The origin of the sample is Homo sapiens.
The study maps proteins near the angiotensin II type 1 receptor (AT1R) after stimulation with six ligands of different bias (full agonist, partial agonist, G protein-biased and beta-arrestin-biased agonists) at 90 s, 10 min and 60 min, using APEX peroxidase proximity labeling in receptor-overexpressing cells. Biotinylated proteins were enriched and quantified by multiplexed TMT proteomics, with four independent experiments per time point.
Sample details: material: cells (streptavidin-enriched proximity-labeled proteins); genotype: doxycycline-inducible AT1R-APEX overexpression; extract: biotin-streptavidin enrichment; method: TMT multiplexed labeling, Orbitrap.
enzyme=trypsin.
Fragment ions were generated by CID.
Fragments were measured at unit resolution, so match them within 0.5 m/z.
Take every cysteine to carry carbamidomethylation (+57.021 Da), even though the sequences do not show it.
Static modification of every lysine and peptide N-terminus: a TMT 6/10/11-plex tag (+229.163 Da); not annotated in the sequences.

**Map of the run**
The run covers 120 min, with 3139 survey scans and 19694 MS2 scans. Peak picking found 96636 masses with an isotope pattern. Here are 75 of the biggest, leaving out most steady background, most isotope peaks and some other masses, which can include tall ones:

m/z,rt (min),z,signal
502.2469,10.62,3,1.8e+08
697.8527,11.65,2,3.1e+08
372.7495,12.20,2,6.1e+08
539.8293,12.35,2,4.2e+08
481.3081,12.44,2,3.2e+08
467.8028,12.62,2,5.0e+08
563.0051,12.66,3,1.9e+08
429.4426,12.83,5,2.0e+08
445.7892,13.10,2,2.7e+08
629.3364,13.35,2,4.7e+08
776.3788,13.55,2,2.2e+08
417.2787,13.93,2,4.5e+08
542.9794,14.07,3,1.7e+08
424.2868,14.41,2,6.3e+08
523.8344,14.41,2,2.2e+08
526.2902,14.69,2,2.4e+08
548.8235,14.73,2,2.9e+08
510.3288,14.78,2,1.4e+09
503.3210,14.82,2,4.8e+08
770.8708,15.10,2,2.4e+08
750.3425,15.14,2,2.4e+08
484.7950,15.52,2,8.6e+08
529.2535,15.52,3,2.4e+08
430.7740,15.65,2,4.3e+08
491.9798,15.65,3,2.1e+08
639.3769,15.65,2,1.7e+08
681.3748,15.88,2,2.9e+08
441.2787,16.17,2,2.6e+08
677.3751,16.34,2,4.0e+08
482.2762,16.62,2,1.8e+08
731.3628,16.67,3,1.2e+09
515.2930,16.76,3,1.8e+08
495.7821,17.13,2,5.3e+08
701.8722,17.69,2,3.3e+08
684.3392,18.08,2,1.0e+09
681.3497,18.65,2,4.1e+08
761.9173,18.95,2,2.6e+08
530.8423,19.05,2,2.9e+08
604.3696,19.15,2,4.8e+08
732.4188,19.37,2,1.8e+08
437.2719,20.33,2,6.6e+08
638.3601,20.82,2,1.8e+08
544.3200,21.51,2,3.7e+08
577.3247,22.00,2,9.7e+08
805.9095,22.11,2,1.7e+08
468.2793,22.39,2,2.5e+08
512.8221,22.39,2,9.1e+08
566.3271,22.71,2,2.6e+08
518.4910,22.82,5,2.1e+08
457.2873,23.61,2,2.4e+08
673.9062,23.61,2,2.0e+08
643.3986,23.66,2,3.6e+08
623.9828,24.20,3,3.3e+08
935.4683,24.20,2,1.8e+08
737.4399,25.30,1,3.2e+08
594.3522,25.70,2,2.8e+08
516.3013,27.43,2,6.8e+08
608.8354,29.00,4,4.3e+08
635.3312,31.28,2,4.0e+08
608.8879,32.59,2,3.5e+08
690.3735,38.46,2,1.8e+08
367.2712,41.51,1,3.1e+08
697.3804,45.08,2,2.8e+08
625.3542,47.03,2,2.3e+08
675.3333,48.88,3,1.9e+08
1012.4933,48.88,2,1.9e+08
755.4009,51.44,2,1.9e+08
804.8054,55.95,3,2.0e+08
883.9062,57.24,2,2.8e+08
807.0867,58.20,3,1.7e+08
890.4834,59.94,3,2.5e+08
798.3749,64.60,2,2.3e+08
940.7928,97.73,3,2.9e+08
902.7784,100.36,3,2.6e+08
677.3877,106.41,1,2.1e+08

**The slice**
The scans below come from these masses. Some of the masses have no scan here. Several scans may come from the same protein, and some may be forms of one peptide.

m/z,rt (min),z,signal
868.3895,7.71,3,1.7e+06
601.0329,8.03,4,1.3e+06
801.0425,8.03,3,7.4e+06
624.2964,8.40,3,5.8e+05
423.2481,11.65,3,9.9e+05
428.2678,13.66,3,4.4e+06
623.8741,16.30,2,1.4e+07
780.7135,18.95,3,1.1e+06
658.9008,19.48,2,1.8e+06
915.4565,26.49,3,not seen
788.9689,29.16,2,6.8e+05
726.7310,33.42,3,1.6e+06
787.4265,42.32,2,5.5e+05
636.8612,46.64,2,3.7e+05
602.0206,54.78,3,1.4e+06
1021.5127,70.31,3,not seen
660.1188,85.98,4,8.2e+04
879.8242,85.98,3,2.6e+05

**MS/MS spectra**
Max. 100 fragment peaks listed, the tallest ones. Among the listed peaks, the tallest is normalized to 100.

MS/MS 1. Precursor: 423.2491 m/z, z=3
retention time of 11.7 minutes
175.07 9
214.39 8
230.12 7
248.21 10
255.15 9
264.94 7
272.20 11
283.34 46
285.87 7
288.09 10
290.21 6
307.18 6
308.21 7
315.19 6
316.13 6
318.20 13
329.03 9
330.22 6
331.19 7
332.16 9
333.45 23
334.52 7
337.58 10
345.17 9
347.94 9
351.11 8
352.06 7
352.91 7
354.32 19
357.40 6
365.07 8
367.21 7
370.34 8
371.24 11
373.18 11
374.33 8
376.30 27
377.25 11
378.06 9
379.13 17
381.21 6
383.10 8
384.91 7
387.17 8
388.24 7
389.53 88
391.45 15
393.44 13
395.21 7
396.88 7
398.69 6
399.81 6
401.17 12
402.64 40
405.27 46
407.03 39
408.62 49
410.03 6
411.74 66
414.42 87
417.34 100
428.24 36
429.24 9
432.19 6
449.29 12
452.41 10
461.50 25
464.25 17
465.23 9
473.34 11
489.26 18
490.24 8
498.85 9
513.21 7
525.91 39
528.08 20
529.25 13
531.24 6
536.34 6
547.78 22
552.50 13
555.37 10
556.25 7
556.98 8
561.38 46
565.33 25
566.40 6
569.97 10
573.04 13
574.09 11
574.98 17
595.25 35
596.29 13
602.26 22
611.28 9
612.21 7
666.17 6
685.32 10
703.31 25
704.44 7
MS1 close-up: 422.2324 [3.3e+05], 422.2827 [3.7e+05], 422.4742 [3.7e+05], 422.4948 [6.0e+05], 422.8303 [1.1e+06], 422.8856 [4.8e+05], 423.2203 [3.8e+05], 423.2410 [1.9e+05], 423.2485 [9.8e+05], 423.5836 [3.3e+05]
Peak labels: 175.07 [y1], 272.20 [y2], 371.24 [y3], 428.24 [y4], 565.33 [y5], 283.34 [y5++], 331.19 [b1], 489.26 [b3], 602.26 [b4], 703.31 [b5], 449.29 [b7++], 498.85 [b8++], 411.74 [b6-H2O++], 417.34 [precursor-H2O+++], 429.24 [y4 M+1], 490.24 [b3 M+1], 566.40 [y5 M+1], 704.44 [b5 M+1]
Shortlist:
* TGTITHGVPR	high
Protein: Copper-transporting ATPase 2 (ATP7B, P35670)

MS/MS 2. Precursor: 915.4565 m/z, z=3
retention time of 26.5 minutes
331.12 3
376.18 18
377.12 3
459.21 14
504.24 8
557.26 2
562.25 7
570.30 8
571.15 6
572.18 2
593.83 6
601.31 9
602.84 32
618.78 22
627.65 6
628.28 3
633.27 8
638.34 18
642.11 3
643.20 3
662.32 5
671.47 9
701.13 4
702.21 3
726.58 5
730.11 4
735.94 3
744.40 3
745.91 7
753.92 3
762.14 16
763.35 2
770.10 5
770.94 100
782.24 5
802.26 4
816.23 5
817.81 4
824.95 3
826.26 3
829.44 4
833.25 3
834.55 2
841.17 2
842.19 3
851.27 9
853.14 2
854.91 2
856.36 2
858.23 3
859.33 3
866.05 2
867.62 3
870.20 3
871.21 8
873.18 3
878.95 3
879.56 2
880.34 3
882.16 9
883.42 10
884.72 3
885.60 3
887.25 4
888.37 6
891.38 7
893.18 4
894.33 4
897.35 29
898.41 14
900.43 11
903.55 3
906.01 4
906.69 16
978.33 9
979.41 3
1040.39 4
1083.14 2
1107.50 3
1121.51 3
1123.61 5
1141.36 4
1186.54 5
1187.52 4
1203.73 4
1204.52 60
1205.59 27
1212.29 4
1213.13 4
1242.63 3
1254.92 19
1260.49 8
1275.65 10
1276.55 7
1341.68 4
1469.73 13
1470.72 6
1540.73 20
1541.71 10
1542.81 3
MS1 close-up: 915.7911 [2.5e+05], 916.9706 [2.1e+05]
Peak labels: 376.18 [y1], 504.24 [y2], 633.27 [y3], 891.38 [y5], 978.33 [y6], 1107.50 [y7], 1204.52 [y8], 602.84 [y8++], 1275.65 [y9], 638.34 [y9++], 745.91 [y11++], 331.12 [b1], 459.21 [b2], 782.24 [b5], 1040.39 [b7], 1141.36 [b8], 1341.68 [b10], 671.47 [b10++], 1469.73 [b11], 1540.73 [b12], 770.94 [b12++], 744.40 [y4-H2O], 1186.54 [y8-H2O], 883.42 [a6], 762.14 [y4 or b12-H2O++], 377.12 [y1 M+1], 979.41 [y6 M+1], 1205.59 [y8 M+1], 1276.55 [y9 M+1], 1470.72 [b11 M+1], 1541.71 [b12 M+1]
Shortlist:
* TQPPEEETLSQAPESEEEQK	high
Protein: Rho guanine nucleotide exchange factor 25 (ARHGEF25, Q86VW2)

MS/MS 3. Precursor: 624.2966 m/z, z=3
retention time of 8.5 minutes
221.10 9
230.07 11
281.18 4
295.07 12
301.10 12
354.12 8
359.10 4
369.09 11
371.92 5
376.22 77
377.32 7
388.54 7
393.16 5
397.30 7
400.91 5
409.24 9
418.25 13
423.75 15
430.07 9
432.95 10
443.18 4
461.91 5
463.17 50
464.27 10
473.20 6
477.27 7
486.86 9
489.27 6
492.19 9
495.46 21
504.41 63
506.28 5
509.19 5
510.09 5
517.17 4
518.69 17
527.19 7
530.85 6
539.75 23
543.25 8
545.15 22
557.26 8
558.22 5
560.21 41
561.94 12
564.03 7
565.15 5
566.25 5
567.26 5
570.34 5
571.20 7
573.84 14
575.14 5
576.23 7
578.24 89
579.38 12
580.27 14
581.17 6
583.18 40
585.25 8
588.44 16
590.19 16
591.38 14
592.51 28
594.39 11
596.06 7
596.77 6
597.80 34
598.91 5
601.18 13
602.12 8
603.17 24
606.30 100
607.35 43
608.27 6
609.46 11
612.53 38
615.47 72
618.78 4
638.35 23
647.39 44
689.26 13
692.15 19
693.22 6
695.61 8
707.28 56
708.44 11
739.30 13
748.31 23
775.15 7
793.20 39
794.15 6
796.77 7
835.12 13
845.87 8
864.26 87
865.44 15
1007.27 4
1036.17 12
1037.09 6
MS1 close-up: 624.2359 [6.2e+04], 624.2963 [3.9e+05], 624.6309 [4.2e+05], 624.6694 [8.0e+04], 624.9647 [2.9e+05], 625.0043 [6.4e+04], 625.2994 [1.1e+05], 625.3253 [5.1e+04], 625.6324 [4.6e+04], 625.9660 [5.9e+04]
Peak labels: 376.22 [y1], 463.17 [y2], 578.24 [y3], 707.28 [y4], 354.12 [y4++], 418.25 [y5++], 1007.27 [y7], 504.41 [y7++], 539.75 [y8++], 590.19 [y9++], 506.28 [b2], 692.15 [b4], 793.20 [b5], 864.26 [b6], 518.69 [b8++], 583.18 [b9++], 647.39 [b10++], 359.10 [y1-NH3], 560.21 [y3-H2O], 689.26 [y4-H2O], 603.17 [b3-H2O], 423.75 [b6-H2O++], 573.84 [b9-H2O++], 638.35 [b10-H2O++], 748.31 [b12++ or y12++], 377.32 [y1 M+1], 464.27 [y2 M+1], 579.38 [y3 M+1], 693.22 [b4 M+1], 708.44 [y4 M+1], 794.15 [b5 M+1], 865.44 [b6 M+1]
Shortlist:
* M[+15.9949]EDATAN[+0.9840]GQEDSK	fairly high
Protein: Solute carrier family 26 member 6 (SLC26A6, Q9BXS9)

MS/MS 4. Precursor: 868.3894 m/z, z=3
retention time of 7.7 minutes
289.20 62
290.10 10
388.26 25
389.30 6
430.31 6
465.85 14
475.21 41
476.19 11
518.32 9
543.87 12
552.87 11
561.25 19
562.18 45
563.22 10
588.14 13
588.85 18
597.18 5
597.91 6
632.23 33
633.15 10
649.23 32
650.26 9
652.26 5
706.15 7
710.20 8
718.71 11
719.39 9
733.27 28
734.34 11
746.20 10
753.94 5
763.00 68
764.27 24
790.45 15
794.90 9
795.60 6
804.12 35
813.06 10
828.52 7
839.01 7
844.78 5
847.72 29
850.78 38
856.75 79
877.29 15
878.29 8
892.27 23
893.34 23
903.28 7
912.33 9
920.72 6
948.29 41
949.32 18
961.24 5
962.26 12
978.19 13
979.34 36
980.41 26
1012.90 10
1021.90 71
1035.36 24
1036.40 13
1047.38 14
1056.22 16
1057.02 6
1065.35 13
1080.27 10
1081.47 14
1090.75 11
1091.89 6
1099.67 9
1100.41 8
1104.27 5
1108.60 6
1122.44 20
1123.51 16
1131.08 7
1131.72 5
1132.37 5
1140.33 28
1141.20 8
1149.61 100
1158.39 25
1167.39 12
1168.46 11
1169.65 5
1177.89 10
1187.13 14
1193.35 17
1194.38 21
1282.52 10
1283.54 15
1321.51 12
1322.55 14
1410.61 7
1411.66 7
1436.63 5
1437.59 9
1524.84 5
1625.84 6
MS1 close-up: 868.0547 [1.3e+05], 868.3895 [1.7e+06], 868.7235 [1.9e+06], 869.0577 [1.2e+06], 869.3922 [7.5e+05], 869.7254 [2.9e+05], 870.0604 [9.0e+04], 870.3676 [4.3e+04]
Peak labels: 289.20 [y3], 388.26 [y4], 475.21 [y5], 562.18 [y6], 649.23 [y7], 892.27 [y9], 979.34 [y10], 1080.27 [y11], 1167.39 [y12], 1282.52 [y13], 1410.61 [y14], 828.52 [y17++], 1021.90 [y22++], 561.25 [b3], 632.23 [b4], 733.27 [b5], 877.29 [b7], 948.29 [b8], 1035.36 [b9], 518.32 [b9++], 1122.44 [b10], 1193.35 [b11], 597.18 [b11++], 1321.51 [b12], 1436.63 [b13], 718.71 [b13++], 813.06 [b15++], 856.75 [b16++], 920.72 [b17++], 1065.35 [b20++], 1108.60 [b21++], 1158.39 [b22++], 652.26 [b12-H2O++], 389.30 [y4 M+1], 476.19 [y5 M+1], 563.22 [y6 M+1], 633.15 [b4 M+1], 650.26 [y7 M+1], 734.34 [b5 M+1], 878.29 [b7 M+1], 949.32 [b8 M+1], 980.41 [y10 M+1], 1036.40 [b9 M+1], 1123.51 [b10 M+1], 1168.46 [y12 M+1]
Shortlist:
* DSEATGSASSAQDSTSENSSSVGGR	high
Protein: Kinesin-like protein KIF26B (KIF26B, Q2KJY2)

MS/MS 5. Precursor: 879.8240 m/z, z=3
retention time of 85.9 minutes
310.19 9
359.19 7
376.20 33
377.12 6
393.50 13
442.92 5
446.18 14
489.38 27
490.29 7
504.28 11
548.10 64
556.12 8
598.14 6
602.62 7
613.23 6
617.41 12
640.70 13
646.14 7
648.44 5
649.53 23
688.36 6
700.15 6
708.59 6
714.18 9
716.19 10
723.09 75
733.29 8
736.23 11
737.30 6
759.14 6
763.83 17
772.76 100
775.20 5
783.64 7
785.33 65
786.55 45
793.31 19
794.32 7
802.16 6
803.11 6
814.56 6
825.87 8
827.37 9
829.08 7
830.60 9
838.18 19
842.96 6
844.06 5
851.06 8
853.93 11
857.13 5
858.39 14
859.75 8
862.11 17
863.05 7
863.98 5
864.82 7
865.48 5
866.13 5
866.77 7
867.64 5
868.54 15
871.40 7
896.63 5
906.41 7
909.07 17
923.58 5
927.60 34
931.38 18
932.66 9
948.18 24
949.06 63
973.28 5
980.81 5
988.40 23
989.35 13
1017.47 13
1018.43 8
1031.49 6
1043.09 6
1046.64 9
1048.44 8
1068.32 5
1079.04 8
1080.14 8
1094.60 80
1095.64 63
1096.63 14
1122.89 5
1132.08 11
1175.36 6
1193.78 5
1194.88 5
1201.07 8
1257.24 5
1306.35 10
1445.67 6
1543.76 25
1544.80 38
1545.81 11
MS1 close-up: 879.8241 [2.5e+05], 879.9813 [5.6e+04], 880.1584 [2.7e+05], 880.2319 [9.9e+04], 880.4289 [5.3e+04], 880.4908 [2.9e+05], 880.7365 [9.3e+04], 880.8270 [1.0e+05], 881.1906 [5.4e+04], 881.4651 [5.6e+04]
Peak labels: 376.20 [y1], 504.28 [y2], 617.41 [y3], 1094.60 [y8], 548.10 [y8++], 1193.78 [y9], 853.93 [y14++], 931.38 [b6], 988.40 [b7], 649.53 [b10++], 723.09 [b11++], 1543.76 [b12], 772.76 [b12++], 868.54 [b14-H2O++], 785.33 [y5 or b5-NH3], 377.12 [y1 M+1], 989.35 [b7 M+1], 1095.64 [y8 M+1]
Shortlist:
* ELTDNEGPPDFVPIVPALQK	high
Protein: Kinesin-like protein KIF26B (KIF26B, Q2KJY2)

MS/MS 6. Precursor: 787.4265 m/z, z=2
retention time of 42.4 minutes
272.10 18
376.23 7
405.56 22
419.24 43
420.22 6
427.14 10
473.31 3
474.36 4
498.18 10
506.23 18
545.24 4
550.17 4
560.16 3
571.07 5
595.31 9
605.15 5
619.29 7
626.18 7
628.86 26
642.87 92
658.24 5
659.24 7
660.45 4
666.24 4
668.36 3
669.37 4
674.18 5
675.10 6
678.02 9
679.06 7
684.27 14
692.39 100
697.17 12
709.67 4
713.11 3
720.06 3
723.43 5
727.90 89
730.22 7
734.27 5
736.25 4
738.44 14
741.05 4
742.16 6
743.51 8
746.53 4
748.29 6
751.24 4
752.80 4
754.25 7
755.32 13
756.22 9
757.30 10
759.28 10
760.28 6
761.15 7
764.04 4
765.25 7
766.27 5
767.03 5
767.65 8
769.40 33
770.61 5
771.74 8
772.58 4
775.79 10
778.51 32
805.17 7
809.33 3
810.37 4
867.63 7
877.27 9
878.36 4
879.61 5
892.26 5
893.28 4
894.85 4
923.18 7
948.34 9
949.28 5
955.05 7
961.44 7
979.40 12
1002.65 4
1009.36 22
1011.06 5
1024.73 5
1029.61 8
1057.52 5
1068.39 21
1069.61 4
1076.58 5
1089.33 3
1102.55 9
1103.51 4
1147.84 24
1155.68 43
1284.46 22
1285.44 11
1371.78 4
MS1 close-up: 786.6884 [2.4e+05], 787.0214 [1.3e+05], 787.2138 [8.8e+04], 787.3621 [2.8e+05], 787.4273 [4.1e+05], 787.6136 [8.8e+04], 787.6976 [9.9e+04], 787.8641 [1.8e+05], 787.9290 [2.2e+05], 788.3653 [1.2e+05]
Peak labels: 427.14 [y4], 498.18 [y5], 595.31 [y6], 769.40 [y8], 1068.39 [y11], 506.23 [b2], 605.15 [b3], 692.39 [b4], 979.40 [b7], 1076.58 [b8], 1284.46 [b10], 642.87 [b10++], 727.90 [b12++], 272.10 [y3-H2O], 751.24 [y8-H2O], 674.18 [b4-H2O], 961.44 [b7-H2O], 778.51 [precursor-H2O++], 1285.44 [b10 M+1]
Shortlist:
* EFVSISSPAHVAT	high
Protein: E3 ubiquitin-protein ligase CBL (CBL, P22681)

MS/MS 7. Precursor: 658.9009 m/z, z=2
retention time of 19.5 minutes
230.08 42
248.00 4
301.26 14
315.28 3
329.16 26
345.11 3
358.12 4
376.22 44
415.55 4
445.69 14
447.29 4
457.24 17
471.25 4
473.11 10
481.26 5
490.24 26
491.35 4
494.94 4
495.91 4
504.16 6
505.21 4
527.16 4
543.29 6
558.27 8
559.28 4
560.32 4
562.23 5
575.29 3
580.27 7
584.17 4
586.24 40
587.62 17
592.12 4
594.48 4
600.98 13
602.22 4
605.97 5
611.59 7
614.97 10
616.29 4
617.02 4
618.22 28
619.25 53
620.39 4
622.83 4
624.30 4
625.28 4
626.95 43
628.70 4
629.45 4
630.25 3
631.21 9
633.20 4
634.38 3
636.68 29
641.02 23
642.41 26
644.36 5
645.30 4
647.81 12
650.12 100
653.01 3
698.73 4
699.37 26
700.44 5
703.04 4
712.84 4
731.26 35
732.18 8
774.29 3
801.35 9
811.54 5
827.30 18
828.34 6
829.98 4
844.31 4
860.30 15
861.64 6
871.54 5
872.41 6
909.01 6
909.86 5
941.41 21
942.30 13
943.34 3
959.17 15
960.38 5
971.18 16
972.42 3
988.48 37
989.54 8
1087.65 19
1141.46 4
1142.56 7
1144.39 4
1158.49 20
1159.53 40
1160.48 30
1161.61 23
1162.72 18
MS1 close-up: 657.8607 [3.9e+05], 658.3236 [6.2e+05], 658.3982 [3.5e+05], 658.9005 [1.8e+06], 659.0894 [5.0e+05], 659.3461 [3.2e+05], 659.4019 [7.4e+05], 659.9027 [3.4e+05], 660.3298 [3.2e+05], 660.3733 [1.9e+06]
Peak labels: 376.22 [y1], 490.24 [y2], 618.22 [y3], 731.26 [y4], 860.30 [y5], 988.48 [y6], 329.16 [b1], 457.24 [b2], 586.24 [b3], 699.37 [b4], 827.30 [b5], 941.41 [b6], 301.26 [a1], 558.27 [a3], 650.12 [precursor-H2O++], 491.35 [y2 M+1], 700.44 [b4 M+1], 732.18 [y4 M+1], 828.34 [b5 M+1], 942.30 [b6 M+1], 989.54 [y6 M+1]
Shortlist:
* VQELQNK	high
Protein: Copper-transporting ATPase 2 (ATP7B, P35670) (or a close relative)

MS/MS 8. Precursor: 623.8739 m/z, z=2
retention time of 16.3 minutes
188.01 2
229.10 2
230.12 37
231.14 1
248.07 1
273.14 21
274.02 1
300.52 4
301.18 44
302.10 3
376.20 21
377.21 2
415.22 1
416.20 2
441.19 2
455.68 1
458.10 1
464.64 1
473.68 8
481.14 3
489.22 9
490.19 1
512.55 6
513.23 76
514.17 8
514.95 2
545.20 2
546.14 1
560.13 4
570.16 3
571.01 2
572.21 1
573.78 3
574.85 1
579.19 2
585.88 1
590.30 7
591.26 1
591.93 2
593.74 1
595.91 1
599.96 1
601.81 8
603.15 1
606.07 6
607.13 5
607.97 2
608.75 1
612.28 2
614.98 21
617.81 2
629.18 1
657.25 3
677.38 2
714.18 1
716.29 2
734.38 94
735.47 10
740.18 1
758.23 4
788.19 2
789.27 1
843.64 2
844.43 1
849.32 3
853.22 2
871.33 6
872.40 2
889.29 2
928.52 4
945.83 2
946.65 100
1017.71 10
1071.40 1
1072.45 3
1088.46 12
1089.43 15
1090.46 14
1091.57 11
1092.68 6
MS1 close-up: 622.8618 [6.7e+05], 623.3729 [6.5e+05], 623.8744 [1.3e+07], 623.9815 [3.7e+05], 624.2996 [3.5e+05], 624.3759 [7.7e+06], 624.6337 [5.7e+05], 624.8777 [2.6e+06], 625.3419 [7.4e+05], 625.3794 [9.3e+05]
Peak labels: 376.20 [y1], 489.22 [y2], 590.30 [y3], 677.38 [y4], 734.38 [y5], 849.32 [y6], 946.65 [y7], 473.68 [y7++], 301.18 [b1], 513.23 [b3], 570.16 [b4], 657.25 [b5], 758.23 [b6], 871.33 [b7], 716.29 [y5-H2O], 928.52 [y7-H2O], 273.14 [a1], 614.98 [precursor-H2O++], 377.21 [y1 M+1], 490.19 [y2 M+1], 514.17 [b3 M+1], 591.26 [y3 M+1], 735.47 [y5 M+1], 872.40 [b7 M+1]
Shortlist:
* APDGSTLK	high
Protein: Solute carrier family 26 member 6 (SLC26A6, Q9BXS9)

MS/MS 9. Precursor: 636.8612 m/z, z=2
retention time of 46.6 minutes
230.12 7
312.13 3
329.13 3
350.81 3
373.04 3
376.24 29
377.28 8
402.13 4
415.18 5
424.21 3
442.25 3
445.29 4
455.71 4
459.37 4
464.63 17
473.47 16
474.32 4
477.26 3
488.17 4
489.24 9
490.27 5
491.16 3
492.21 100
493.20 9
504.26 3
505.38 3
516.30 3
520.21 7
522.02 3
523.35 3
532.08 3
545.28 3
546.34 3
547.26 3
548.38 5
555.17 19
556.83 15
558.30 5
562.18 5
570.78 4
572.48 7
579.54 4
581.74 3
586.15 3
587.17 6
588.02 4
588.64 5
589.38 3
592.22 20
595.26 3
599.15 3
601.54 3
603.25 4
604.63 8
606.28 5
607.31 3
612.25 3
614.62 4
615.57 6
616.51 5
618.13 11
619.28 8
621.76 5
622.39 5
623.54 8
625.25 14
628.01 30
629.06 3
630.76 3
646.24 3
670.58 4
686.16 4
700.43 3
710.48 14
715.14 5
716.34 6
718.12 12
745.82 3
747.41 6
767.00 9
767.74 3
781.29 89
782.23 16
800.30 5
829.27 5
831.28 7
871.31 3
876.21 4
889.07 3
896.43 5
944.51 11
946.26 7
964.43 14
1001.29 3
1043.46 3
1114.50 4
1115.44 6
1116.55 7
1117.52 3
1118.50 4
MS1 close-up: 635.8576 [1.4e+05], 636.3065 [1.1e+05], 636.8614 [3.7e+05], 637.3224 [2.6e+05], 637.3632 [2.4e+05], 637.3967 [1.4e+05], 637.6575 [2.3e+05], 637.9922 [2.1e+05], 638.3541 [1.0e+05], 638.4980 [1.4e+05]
Peak labels: 329.13 [y3], 555.17 [y5], 781.29 [y7], 896.43 [y8], 492.21 [b2], 718.12 [b4], 831.28 [b5], 944.51 [b6], 1001.29 [b7], 628.01 [precursor-H2O++], 493.20 [b2 M+1], 782.23 [y7 M+1]
Shortlist:
* FDPEIIGPR	high
Protein: Copper-transporting ATPase 2 (ATP7B, P35670)

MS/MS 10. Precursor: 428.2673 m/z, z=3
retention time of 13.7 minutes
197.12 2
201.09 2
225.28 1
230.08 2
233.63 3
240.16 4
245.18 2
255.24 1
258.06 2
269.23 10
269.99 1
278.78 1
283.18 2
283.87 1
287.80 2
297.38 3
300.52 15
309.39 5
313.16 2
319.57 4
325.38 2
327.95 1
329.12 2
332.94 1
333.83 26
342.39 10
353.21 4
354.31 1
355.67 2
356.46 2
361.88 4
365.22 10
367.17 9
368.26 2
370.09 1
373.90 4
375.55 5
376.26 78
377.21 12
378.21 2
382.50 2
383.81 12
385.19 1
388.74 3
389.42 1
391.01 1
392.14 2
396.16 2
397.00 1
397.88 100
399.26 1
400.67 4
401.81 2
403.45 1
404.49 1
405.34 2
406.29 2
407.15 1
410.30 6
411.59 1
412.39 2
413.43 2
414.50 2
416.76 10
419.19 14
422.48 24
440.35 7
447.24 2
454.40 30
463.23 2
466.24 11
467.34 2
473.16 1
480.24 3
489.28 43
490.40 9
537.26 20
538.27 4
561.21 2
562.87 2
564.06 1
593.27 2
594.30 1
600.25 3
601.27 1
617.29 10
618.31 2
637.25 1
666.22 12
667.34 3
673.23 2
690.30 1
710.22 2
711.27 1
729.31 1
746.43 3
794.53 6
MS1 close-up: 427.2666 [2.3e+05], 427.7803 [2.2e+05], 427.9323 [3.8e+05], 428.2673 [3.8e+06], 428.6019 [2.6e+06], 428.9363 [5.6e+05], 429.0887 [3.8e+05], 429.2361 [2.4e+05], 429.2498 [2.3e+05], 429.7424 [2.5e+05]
Peak labels: 376.26 [y1], 489.28 [y2], 617.29 [y3], 746.43 [y4], 373.90 [y4++], 367.17 [b1], 466.24 [b2], 233.63 [b2++], 537.26 [b3], 269.23 [b3++], 666.22 [b4], 333.83 [b4++], 397.88 [b5++], 454.40 [b6++], 422.48 [precursor-H2O+++], 368.26 [b1 M+1], 377.21 [y1 M+1], 467.34 [b2 M+1], 490.40 [y2 M+1], 538.27 [b3 M+1], 618.31 [y3 M+1], 667.34 [b4 M+1]
Shortlist:
* HVAEQLK	high
Protein: Adenylate cyclase type 9 (ADCY9, O60503)

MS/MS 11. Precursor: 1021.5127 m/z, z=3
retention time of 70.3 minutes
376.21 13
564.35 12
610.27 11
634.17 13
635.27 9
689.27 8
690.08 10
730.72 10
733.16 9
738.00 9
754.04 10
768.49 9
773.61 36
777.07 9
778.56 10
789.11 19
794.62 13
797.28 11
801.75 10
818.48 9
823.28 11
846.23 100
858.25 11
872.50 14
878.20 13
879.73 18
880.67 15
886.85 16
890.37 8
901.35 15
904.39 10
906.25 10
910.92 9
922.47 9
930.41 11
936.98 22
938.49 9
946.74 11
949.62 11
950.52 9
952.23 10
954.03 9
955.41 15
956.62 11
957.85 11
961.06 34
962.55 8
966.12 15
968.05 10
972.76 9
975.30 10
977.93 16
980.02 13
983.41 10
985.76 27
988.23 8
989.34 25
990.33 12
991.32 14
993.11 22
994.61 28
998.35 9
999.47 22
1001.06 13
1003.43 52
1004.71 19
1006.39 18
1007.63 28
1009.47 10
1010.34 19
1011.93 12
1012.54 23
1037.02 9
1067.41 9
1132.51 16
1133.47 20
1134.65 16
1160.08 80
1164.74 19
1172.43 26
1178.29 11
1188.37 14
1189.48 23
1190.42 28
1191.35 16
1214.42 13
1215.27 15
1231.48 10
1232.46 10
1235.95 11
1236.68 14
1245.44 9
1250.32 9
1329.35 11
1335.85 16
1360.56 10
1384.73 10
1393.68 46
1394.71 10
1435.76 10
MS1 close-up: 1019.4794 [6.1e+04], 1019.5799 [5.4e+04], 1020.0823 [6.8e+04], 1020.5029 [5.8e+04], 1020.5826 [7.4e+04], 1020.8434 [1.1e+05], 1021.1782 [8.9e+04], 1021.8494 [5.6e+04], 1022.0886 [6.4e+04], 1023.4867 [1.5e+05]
Peak labels: 634.17 [y6], 1189.48 [y12], 738.00 [y15++], 794.62 [y16++], 823.28 [y17++], 1190.42 [y24++], 797.28 [b5], 1067.41 [b8], 1164.74 [b21++], 1393.68 [b26++], 1132.51 [y11 or y23++]
Shortlist:
* SFAFDNVGYEGGLDGLGPSSQVATSTVR isolated at M+2	medium
* SFAFDN[+0.9840]VGYEGGLDGLGPSSQVATSTVR isolated at M+1	very low
Either deamidation, or the instrument picked a heavier isotope.
Protein: Copper-transporting ATPase 2 (ATP7B, P35670), if the peptide is right

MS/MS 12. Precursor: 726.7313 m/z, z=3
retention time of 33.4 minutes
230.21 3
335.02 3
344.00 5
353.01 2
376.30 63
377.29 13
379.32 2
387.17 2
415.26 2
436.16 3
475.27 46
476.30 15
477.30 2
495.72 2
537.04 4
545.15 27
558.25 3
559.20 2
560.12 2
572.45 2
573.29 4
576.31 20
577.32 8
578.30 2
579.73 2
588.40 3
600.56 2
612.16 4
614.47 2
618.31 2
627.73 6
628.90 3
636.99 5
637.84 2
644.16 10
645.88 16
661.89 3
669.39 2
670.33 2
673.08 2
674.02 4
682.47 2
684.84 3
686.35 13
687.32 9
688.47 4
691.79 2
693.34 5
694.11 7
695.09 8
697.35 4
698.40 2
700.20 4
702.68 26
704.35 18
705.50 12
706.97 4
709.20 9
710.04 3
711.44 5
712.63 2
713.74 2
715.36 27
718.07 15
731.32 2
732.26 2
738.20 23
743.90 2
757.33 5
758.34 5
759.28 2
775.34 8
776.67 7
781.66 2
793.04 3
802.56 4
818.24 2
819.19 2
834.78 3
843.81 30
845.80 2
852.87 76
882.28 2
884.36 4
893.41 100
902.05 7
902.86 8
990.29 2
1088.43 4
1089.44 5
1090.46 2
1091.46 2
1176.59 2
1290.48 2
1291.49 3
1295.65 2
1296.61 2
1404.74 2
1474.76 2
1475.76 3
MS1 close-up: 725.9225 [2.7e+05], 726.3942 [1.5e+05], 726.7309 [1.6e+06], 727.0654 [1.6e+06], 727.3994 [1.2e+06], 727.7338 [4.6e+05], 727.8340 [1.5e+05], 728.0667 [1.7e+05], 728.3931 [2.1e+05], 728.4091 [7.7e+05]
Peak labels: 376.30 [y1], 475.27 [y2], 576.31 [y3], 704.35 [y4], 775.34 [y5], 573.29 [b4], 644.16 [b5], 731.32 [b6], 1088.43 [b10], 588.40 [b11++], 1290.48 [b12], 645.88 [b12++], 702.68 [b13++], 738.20 [b14++], 852.87 [b16++], 902.05 [b17++], 558.25 [y3-H2O], 686.35 [y4-H2O], 757.33 [y5-H2O], 715.36 [y12-H2O++], 693.34 [b13-H2O++], 843.81 [b16-H2O++], 893.41 [b17-H2O++], 545.15 [b10++ or a4], 377.29 [y1 M+1], 476.30 [y2 M+1], 577.32 [y3 M+1]
Shortlist:
* GQGTASSGNVSDLAQTVK	high
Protein: Adenylate cyclase type 9 (ADCY9, O60503)

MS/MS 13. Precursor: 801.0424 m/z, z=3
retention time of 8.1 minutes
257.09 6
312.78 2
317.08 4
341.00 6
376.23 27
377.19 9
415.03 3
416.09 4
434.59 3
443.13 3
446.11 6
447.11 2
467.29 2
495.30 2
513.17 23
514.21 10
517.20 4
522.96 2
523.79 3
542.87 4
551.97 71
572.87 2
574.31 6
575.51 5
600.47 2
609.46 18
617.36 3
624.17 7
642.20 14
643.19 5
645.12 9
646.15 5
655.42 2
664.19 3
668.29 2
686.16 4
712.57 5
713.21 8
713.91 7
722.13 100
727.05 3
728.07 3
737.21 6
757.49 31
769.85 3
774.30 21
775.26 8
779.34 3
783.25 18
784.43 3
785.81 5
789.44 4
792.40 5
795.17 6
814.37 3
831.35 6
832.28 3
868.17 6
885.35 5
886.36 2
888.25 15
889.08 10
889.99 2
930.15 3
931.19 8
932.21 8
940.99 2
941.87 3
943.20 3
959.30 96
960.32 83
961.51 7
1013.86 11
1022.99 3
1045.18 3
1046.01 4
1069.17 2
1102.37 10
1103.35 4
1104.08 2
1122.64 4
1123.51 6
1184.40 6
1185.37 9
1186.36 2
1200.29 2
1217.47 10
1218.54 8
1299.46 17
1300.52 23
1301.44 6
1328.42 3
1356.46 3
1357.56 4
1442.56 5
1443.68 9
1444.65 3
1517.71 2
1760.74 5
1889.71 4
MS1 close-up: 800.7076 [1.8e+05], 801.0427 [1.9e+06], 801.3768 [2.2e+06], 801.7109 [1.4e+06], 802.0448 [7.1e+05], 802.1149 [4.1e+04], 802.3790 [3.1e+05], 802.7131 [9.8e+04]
Peak labels: 376.23 [y1], 513.17 [y2], 257.09 [y2++], 642.20 [y3], 885.35 [y5], 1102.37 [y7], 551.97 [y7++], 1217.47 [y8], 1442.56 [y10], 722.13 [y10++], 757.49 [y11++], 785.81 [y12++], 317.08 [b1], 446.11 [b2], 517.20 [b3], 574.31 [b4], 645.12 [b5], 774.30 [b6], 831.35 [b7], 888.25 [b8], 959.30 [b9], 1184.40 [b11], 1299.46 [b12], 1356.46 [b13], 1013.86 [b18++], 609.46 [y8++ or y15+++], 377.19 [y1 M+1], 447.11 [b2 M+1], 514.21 [y2 M+1], 643.19 [y3 M+1], 646.15 [b5 M+1], 775.26 [b6 M+1], 832.28 [b7 M+1], 886.36 [y5 M+1], 889.08 [b8 M+1], 1103.35 [y7 M+1], 1218.54 [y8 M+1], 1357.56 [b13 M+1]
Shortlist:
* SEAGAEGGAPQN[+0.9840]GCQDEHK	high
Protein: Adenylate cyclase type 9 (ADCY9, O60503)

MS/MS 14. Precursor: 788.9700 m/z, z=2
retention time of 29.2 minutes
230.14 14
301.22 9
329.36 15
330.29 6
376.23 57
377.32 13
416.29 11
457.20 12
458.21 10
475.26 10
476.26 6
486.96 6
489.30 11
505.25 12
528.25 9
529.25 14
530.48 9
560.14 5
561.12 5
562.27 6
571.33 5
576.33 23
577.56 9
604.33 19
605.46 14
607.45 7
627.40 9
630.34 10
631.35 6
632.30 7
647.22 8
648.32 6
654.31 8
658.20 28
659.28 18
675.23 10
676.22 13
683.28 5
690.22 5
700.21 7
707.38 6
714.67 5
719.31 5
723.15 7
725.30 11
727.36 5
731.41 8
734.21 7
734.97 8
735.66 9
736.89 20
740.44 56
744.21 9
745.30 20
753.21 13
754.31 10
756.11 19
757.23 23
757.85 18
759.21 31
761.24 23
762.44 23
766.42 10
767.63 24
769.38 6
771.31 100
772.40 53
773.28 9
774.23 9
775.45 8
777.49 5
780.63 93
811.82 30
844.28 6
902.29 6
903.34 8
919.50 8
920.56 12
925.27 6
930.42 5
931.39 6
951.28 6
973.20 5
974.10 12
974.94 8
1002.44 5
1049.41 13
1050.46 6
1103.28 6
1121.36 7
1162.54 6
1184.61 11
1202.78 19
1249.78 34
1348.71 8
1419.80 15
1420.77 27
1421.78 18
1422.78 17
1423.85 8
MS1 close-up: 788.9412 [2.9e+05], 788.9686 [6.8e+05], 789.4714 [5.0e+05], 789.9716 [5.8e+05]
Peak labels: 376.23 [y1], 475.26 [y2], 576.33 [y3], 647.22 [y4], 919.50 [y7], 329.36 [b1], 416.29 [b2], 529.25 [b3], 658.20 [b4], 930.42 [b7], 457.20 [y2-H2O], 769.38 [b5-NH3], 1184.61 [b10-NH3], 301.22 [a1], 630.34 [a4 or y4-NH3], 377.32 [y1 M+1]
Shortlist:
* VSLEQGSATVK	high
Protein: Copper-transporting ATPase 2 (ATP7B, P35670)

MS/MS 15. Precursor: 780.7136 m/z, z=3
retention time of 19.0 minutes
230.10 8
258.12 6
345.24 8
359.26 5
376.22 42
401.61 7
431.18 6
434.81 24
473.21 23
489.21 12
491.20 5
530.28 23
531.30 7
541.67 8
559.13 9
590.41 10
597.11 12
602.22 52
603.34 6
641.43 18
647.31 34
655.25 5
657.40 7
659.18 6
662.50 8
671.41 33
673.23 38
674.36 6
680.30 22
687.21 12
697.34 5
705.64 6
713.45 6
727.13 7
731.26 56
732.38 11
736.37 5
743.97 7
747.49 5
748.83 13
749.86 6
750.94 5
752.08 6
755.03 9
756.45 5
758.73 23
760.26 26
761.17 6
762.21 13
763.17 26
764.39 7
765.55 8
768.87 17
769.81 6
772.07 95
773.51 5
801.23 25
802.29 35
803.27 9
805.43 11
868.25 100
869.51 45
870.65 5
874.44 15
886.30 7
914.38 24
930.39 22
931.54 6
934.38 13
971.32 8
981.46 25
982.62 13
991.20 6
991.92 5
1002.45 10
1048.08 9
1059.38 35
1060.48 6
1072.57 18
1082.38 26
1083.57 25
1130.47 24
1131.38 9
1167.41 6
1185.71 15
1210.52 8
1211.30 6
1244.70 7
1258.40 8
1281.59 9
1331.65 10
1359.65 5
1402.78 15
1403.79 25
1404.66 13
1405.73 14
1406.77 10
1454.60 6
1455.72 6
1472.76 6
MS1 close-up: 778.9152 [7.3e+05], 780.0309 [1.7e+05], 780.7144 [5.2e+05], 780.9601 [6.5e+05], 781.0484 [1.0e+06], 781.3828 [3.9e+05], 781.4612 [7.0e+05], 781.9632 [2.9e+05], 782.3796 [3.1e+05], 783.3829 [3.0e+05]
Peak labels: 359.26 [y3], 731.26 [y6], 868.25 [y7], 434.81 [y7++], 981.46 [y8], 491.20 [y8++], 1082.38 [y9], 541.67 [y9++], 1210.52 [y10], 1281.59 [y11], 641.43 [y11++], 345.24 [b1], 673.23 [b4], 802.29 [b5], 930.39 [b6], 1059.38 [b7], 530.28 [b7++], 1130.47 [b8], 1258.40 [b9], 1359.65 [b10], 680.30 [b10++], 1472.76 [b11], 805.43 [b12++], 1048.08 [b16++], 655.25 [b4-H2O], 671.41 [b10-H2O++], 1454.60 [b11-H2O], 473.21 [y4 or b2], 602.22 [y5 or b3], 869.51 [y15++ or b13++], 934.38 [y16++ or b14++], 674.36 [b4 M+1], 732.38 [y6 M+1], 803.27 [b5 M+1], 931.54 [b6 M+1], 982.62 [y8 M+1], 1060.48 [b7 M+1], 1131.38 [b8 M+1], 1455.72 [b11-H2O M+1]
Shortlist:
* DQEAEQEAQTIHEENIAR	high
Protein: RNA polymerase II-associated protein 1 (RPAP1, Q9BWH6)

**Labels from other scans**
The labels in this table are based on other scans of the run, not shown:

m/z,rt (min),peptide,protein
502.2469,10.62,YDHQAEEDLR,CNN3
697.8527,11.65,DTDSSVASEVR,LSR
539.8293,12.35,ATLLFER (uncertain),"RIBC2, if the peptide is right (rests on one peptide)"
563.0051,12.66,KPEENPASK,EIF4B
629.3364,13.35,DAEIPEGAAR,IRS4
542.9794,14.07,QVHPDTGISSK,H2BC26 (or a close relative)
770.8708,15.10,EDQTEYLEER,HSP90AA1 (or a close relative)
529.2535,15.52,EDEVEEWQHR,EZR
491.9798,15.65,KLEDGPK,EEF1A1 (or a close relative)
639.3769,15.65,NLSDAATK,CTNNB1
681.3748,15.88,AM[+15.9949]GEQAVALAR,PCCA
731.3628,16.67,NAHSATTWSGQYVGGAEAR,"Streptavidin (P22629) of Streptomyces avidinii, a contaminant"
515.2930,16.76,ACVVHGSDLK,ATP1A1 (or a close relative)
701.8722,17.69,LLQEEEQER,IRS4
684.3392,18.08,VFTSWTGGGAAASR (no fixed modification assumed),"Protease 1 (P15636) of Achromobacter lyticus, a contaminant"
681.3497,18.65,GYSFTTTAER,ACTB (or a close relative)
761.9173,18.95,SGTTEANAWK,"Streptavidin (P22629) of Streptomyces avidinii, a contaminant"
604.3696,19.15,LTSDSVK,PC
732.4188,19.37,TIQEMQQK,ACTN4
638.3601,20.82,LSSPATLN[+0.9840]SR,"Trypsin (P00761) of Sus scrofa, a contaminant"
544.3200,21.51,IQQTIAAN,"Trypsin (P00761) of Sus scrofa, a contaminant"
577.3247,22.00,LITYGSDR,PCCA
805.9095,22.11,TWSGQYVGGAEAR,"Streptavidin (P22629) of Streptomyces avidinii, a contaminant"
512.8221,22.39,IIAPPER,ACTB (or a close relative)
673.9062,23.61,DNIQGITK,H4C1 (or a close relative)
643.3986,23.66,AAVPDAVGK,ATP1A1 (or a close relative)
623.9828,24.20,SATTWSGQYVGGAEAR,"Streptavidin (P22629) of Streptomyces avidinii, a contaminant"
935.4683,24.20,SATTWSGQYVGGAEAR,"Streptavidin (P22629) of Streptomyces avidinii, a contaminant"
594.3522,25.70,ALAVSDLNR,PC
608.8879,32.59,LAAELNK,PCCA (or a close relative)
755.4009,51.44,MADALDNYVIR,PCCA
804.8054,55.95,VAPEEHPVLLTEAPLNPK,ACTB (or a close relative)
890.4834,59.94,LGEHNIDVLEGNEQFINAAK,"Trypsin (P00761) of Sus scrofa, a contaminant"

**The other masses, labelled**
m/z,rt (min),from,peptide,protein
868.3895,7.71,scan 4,DSEATGSASSAQDSTSENSSSVGGR,KIF26B
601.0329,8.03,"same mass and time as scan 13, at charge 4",SEAGAEGGAPQN[+0.9840]GCQDEHK,ADCY9
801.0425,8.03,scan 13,SEAGAEGGAPQN[+0.9840]GCQDEHK,ADCY9
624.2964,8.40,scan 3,M[+15.9949]EDATAN[+0.9840]GQEDSK,SLC26A6
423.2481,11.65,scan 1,TGTITHGVPR,ATP7B
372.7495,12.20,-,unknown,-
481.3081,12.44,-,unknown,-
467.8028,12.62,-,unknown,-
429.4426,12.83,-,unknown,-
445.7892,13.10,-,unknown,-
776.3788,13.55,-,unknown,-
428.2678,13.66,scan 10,HVAEQLK,ADCY9
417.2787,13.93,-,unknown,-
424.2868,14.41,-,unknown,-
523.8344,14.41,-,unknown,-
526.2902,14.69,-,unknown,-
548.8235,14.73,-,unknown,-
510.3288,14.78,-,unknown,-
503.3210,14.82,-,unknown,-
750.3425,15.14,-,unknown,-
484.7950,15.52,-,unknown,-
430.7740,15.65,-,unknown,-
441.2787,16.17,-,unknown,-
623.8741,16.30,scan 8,APDGSTLK,SLC26A6
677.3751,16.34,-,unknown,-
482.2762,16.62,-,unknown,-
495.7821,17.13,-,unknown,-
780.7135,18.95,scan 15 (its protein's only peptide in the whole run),DQEAEQEAQTIHEENIAR,RPAP1 (rests on one peptide)
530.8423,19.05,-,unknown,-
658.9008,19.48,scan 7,VQELQNK,ATP7B (or a close relative)
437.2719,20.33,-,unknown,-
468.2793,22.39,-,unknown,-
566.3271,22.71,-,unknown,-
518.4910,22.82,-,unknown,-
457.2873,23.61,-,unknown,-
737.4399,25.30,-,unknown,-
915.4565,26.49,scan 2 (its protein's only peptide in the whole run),TQPPEEETLSQAPESEEEQK,ARHGEF25 (rests on one peptide)
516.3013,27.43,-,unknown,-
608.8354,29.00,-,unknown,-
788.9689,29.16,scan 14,VSLEQGSATVK,ATP7B
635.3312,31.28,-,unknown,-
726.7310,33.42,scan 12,GQGTASSGNVSDLAQTVK,ADCY9
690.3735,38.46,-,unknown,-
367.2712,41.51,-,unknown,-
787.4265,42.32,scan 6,EFVSISSPAHVAT,CBL
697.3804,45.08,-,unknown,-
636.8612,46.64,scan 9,FDPEIIGPR,ATP7B
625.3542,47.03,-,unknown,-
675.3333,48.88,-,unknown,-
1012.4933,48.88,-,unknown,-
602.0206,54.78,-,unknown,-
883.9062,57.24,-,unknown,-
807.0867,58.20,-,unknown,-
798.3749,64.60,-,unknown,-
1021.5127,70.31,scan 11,SFAFDNVGYEGGLDGLGPSSQVATSTVR isolated at M+2 (uncertain),"ATP7B, if the peptide is right"
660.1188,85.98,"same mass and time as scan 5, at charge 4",ELTDNEGPPDFVPIVPALQK,KIF26B
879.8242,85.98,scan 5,ELTDNEGPPDFVPIVPALQK,KIF26B
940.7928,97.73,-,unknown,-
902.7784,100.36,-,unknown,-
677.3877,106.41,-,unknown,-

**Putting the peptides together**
- Scans 1, 7, 9 and 14: 4 peptides of Copper-transporting ATPase 2 (ATP7B, P35670). These scans cover residues 91-101, 608-616, 1029-1038 and 1252-1258 of its 1465 residues. 1 of the peptides could also come from a close relative. Scan 11 may belong here too.
- Scans 3 and 8: 2 peptides of Solute carrier family 26 member 6 (SLC26A6, Q9BXS9). These scans cover residues 639-659 of its 759 residues.
- Scans 4 and 5: 2 peptides of Kinesin-like protein KIF26B (KIF26B, Q2KJY2). These scans cover residues 879-898 and 1904-1928 of its 2108 residues.
- Scans 10, 12 and 13: 3 peptides of Adenylate cyclase type 9 (ADCY9, O60503). These scans cover residues 605-622, 641-659 and 1039-1045 of its 1353 residues.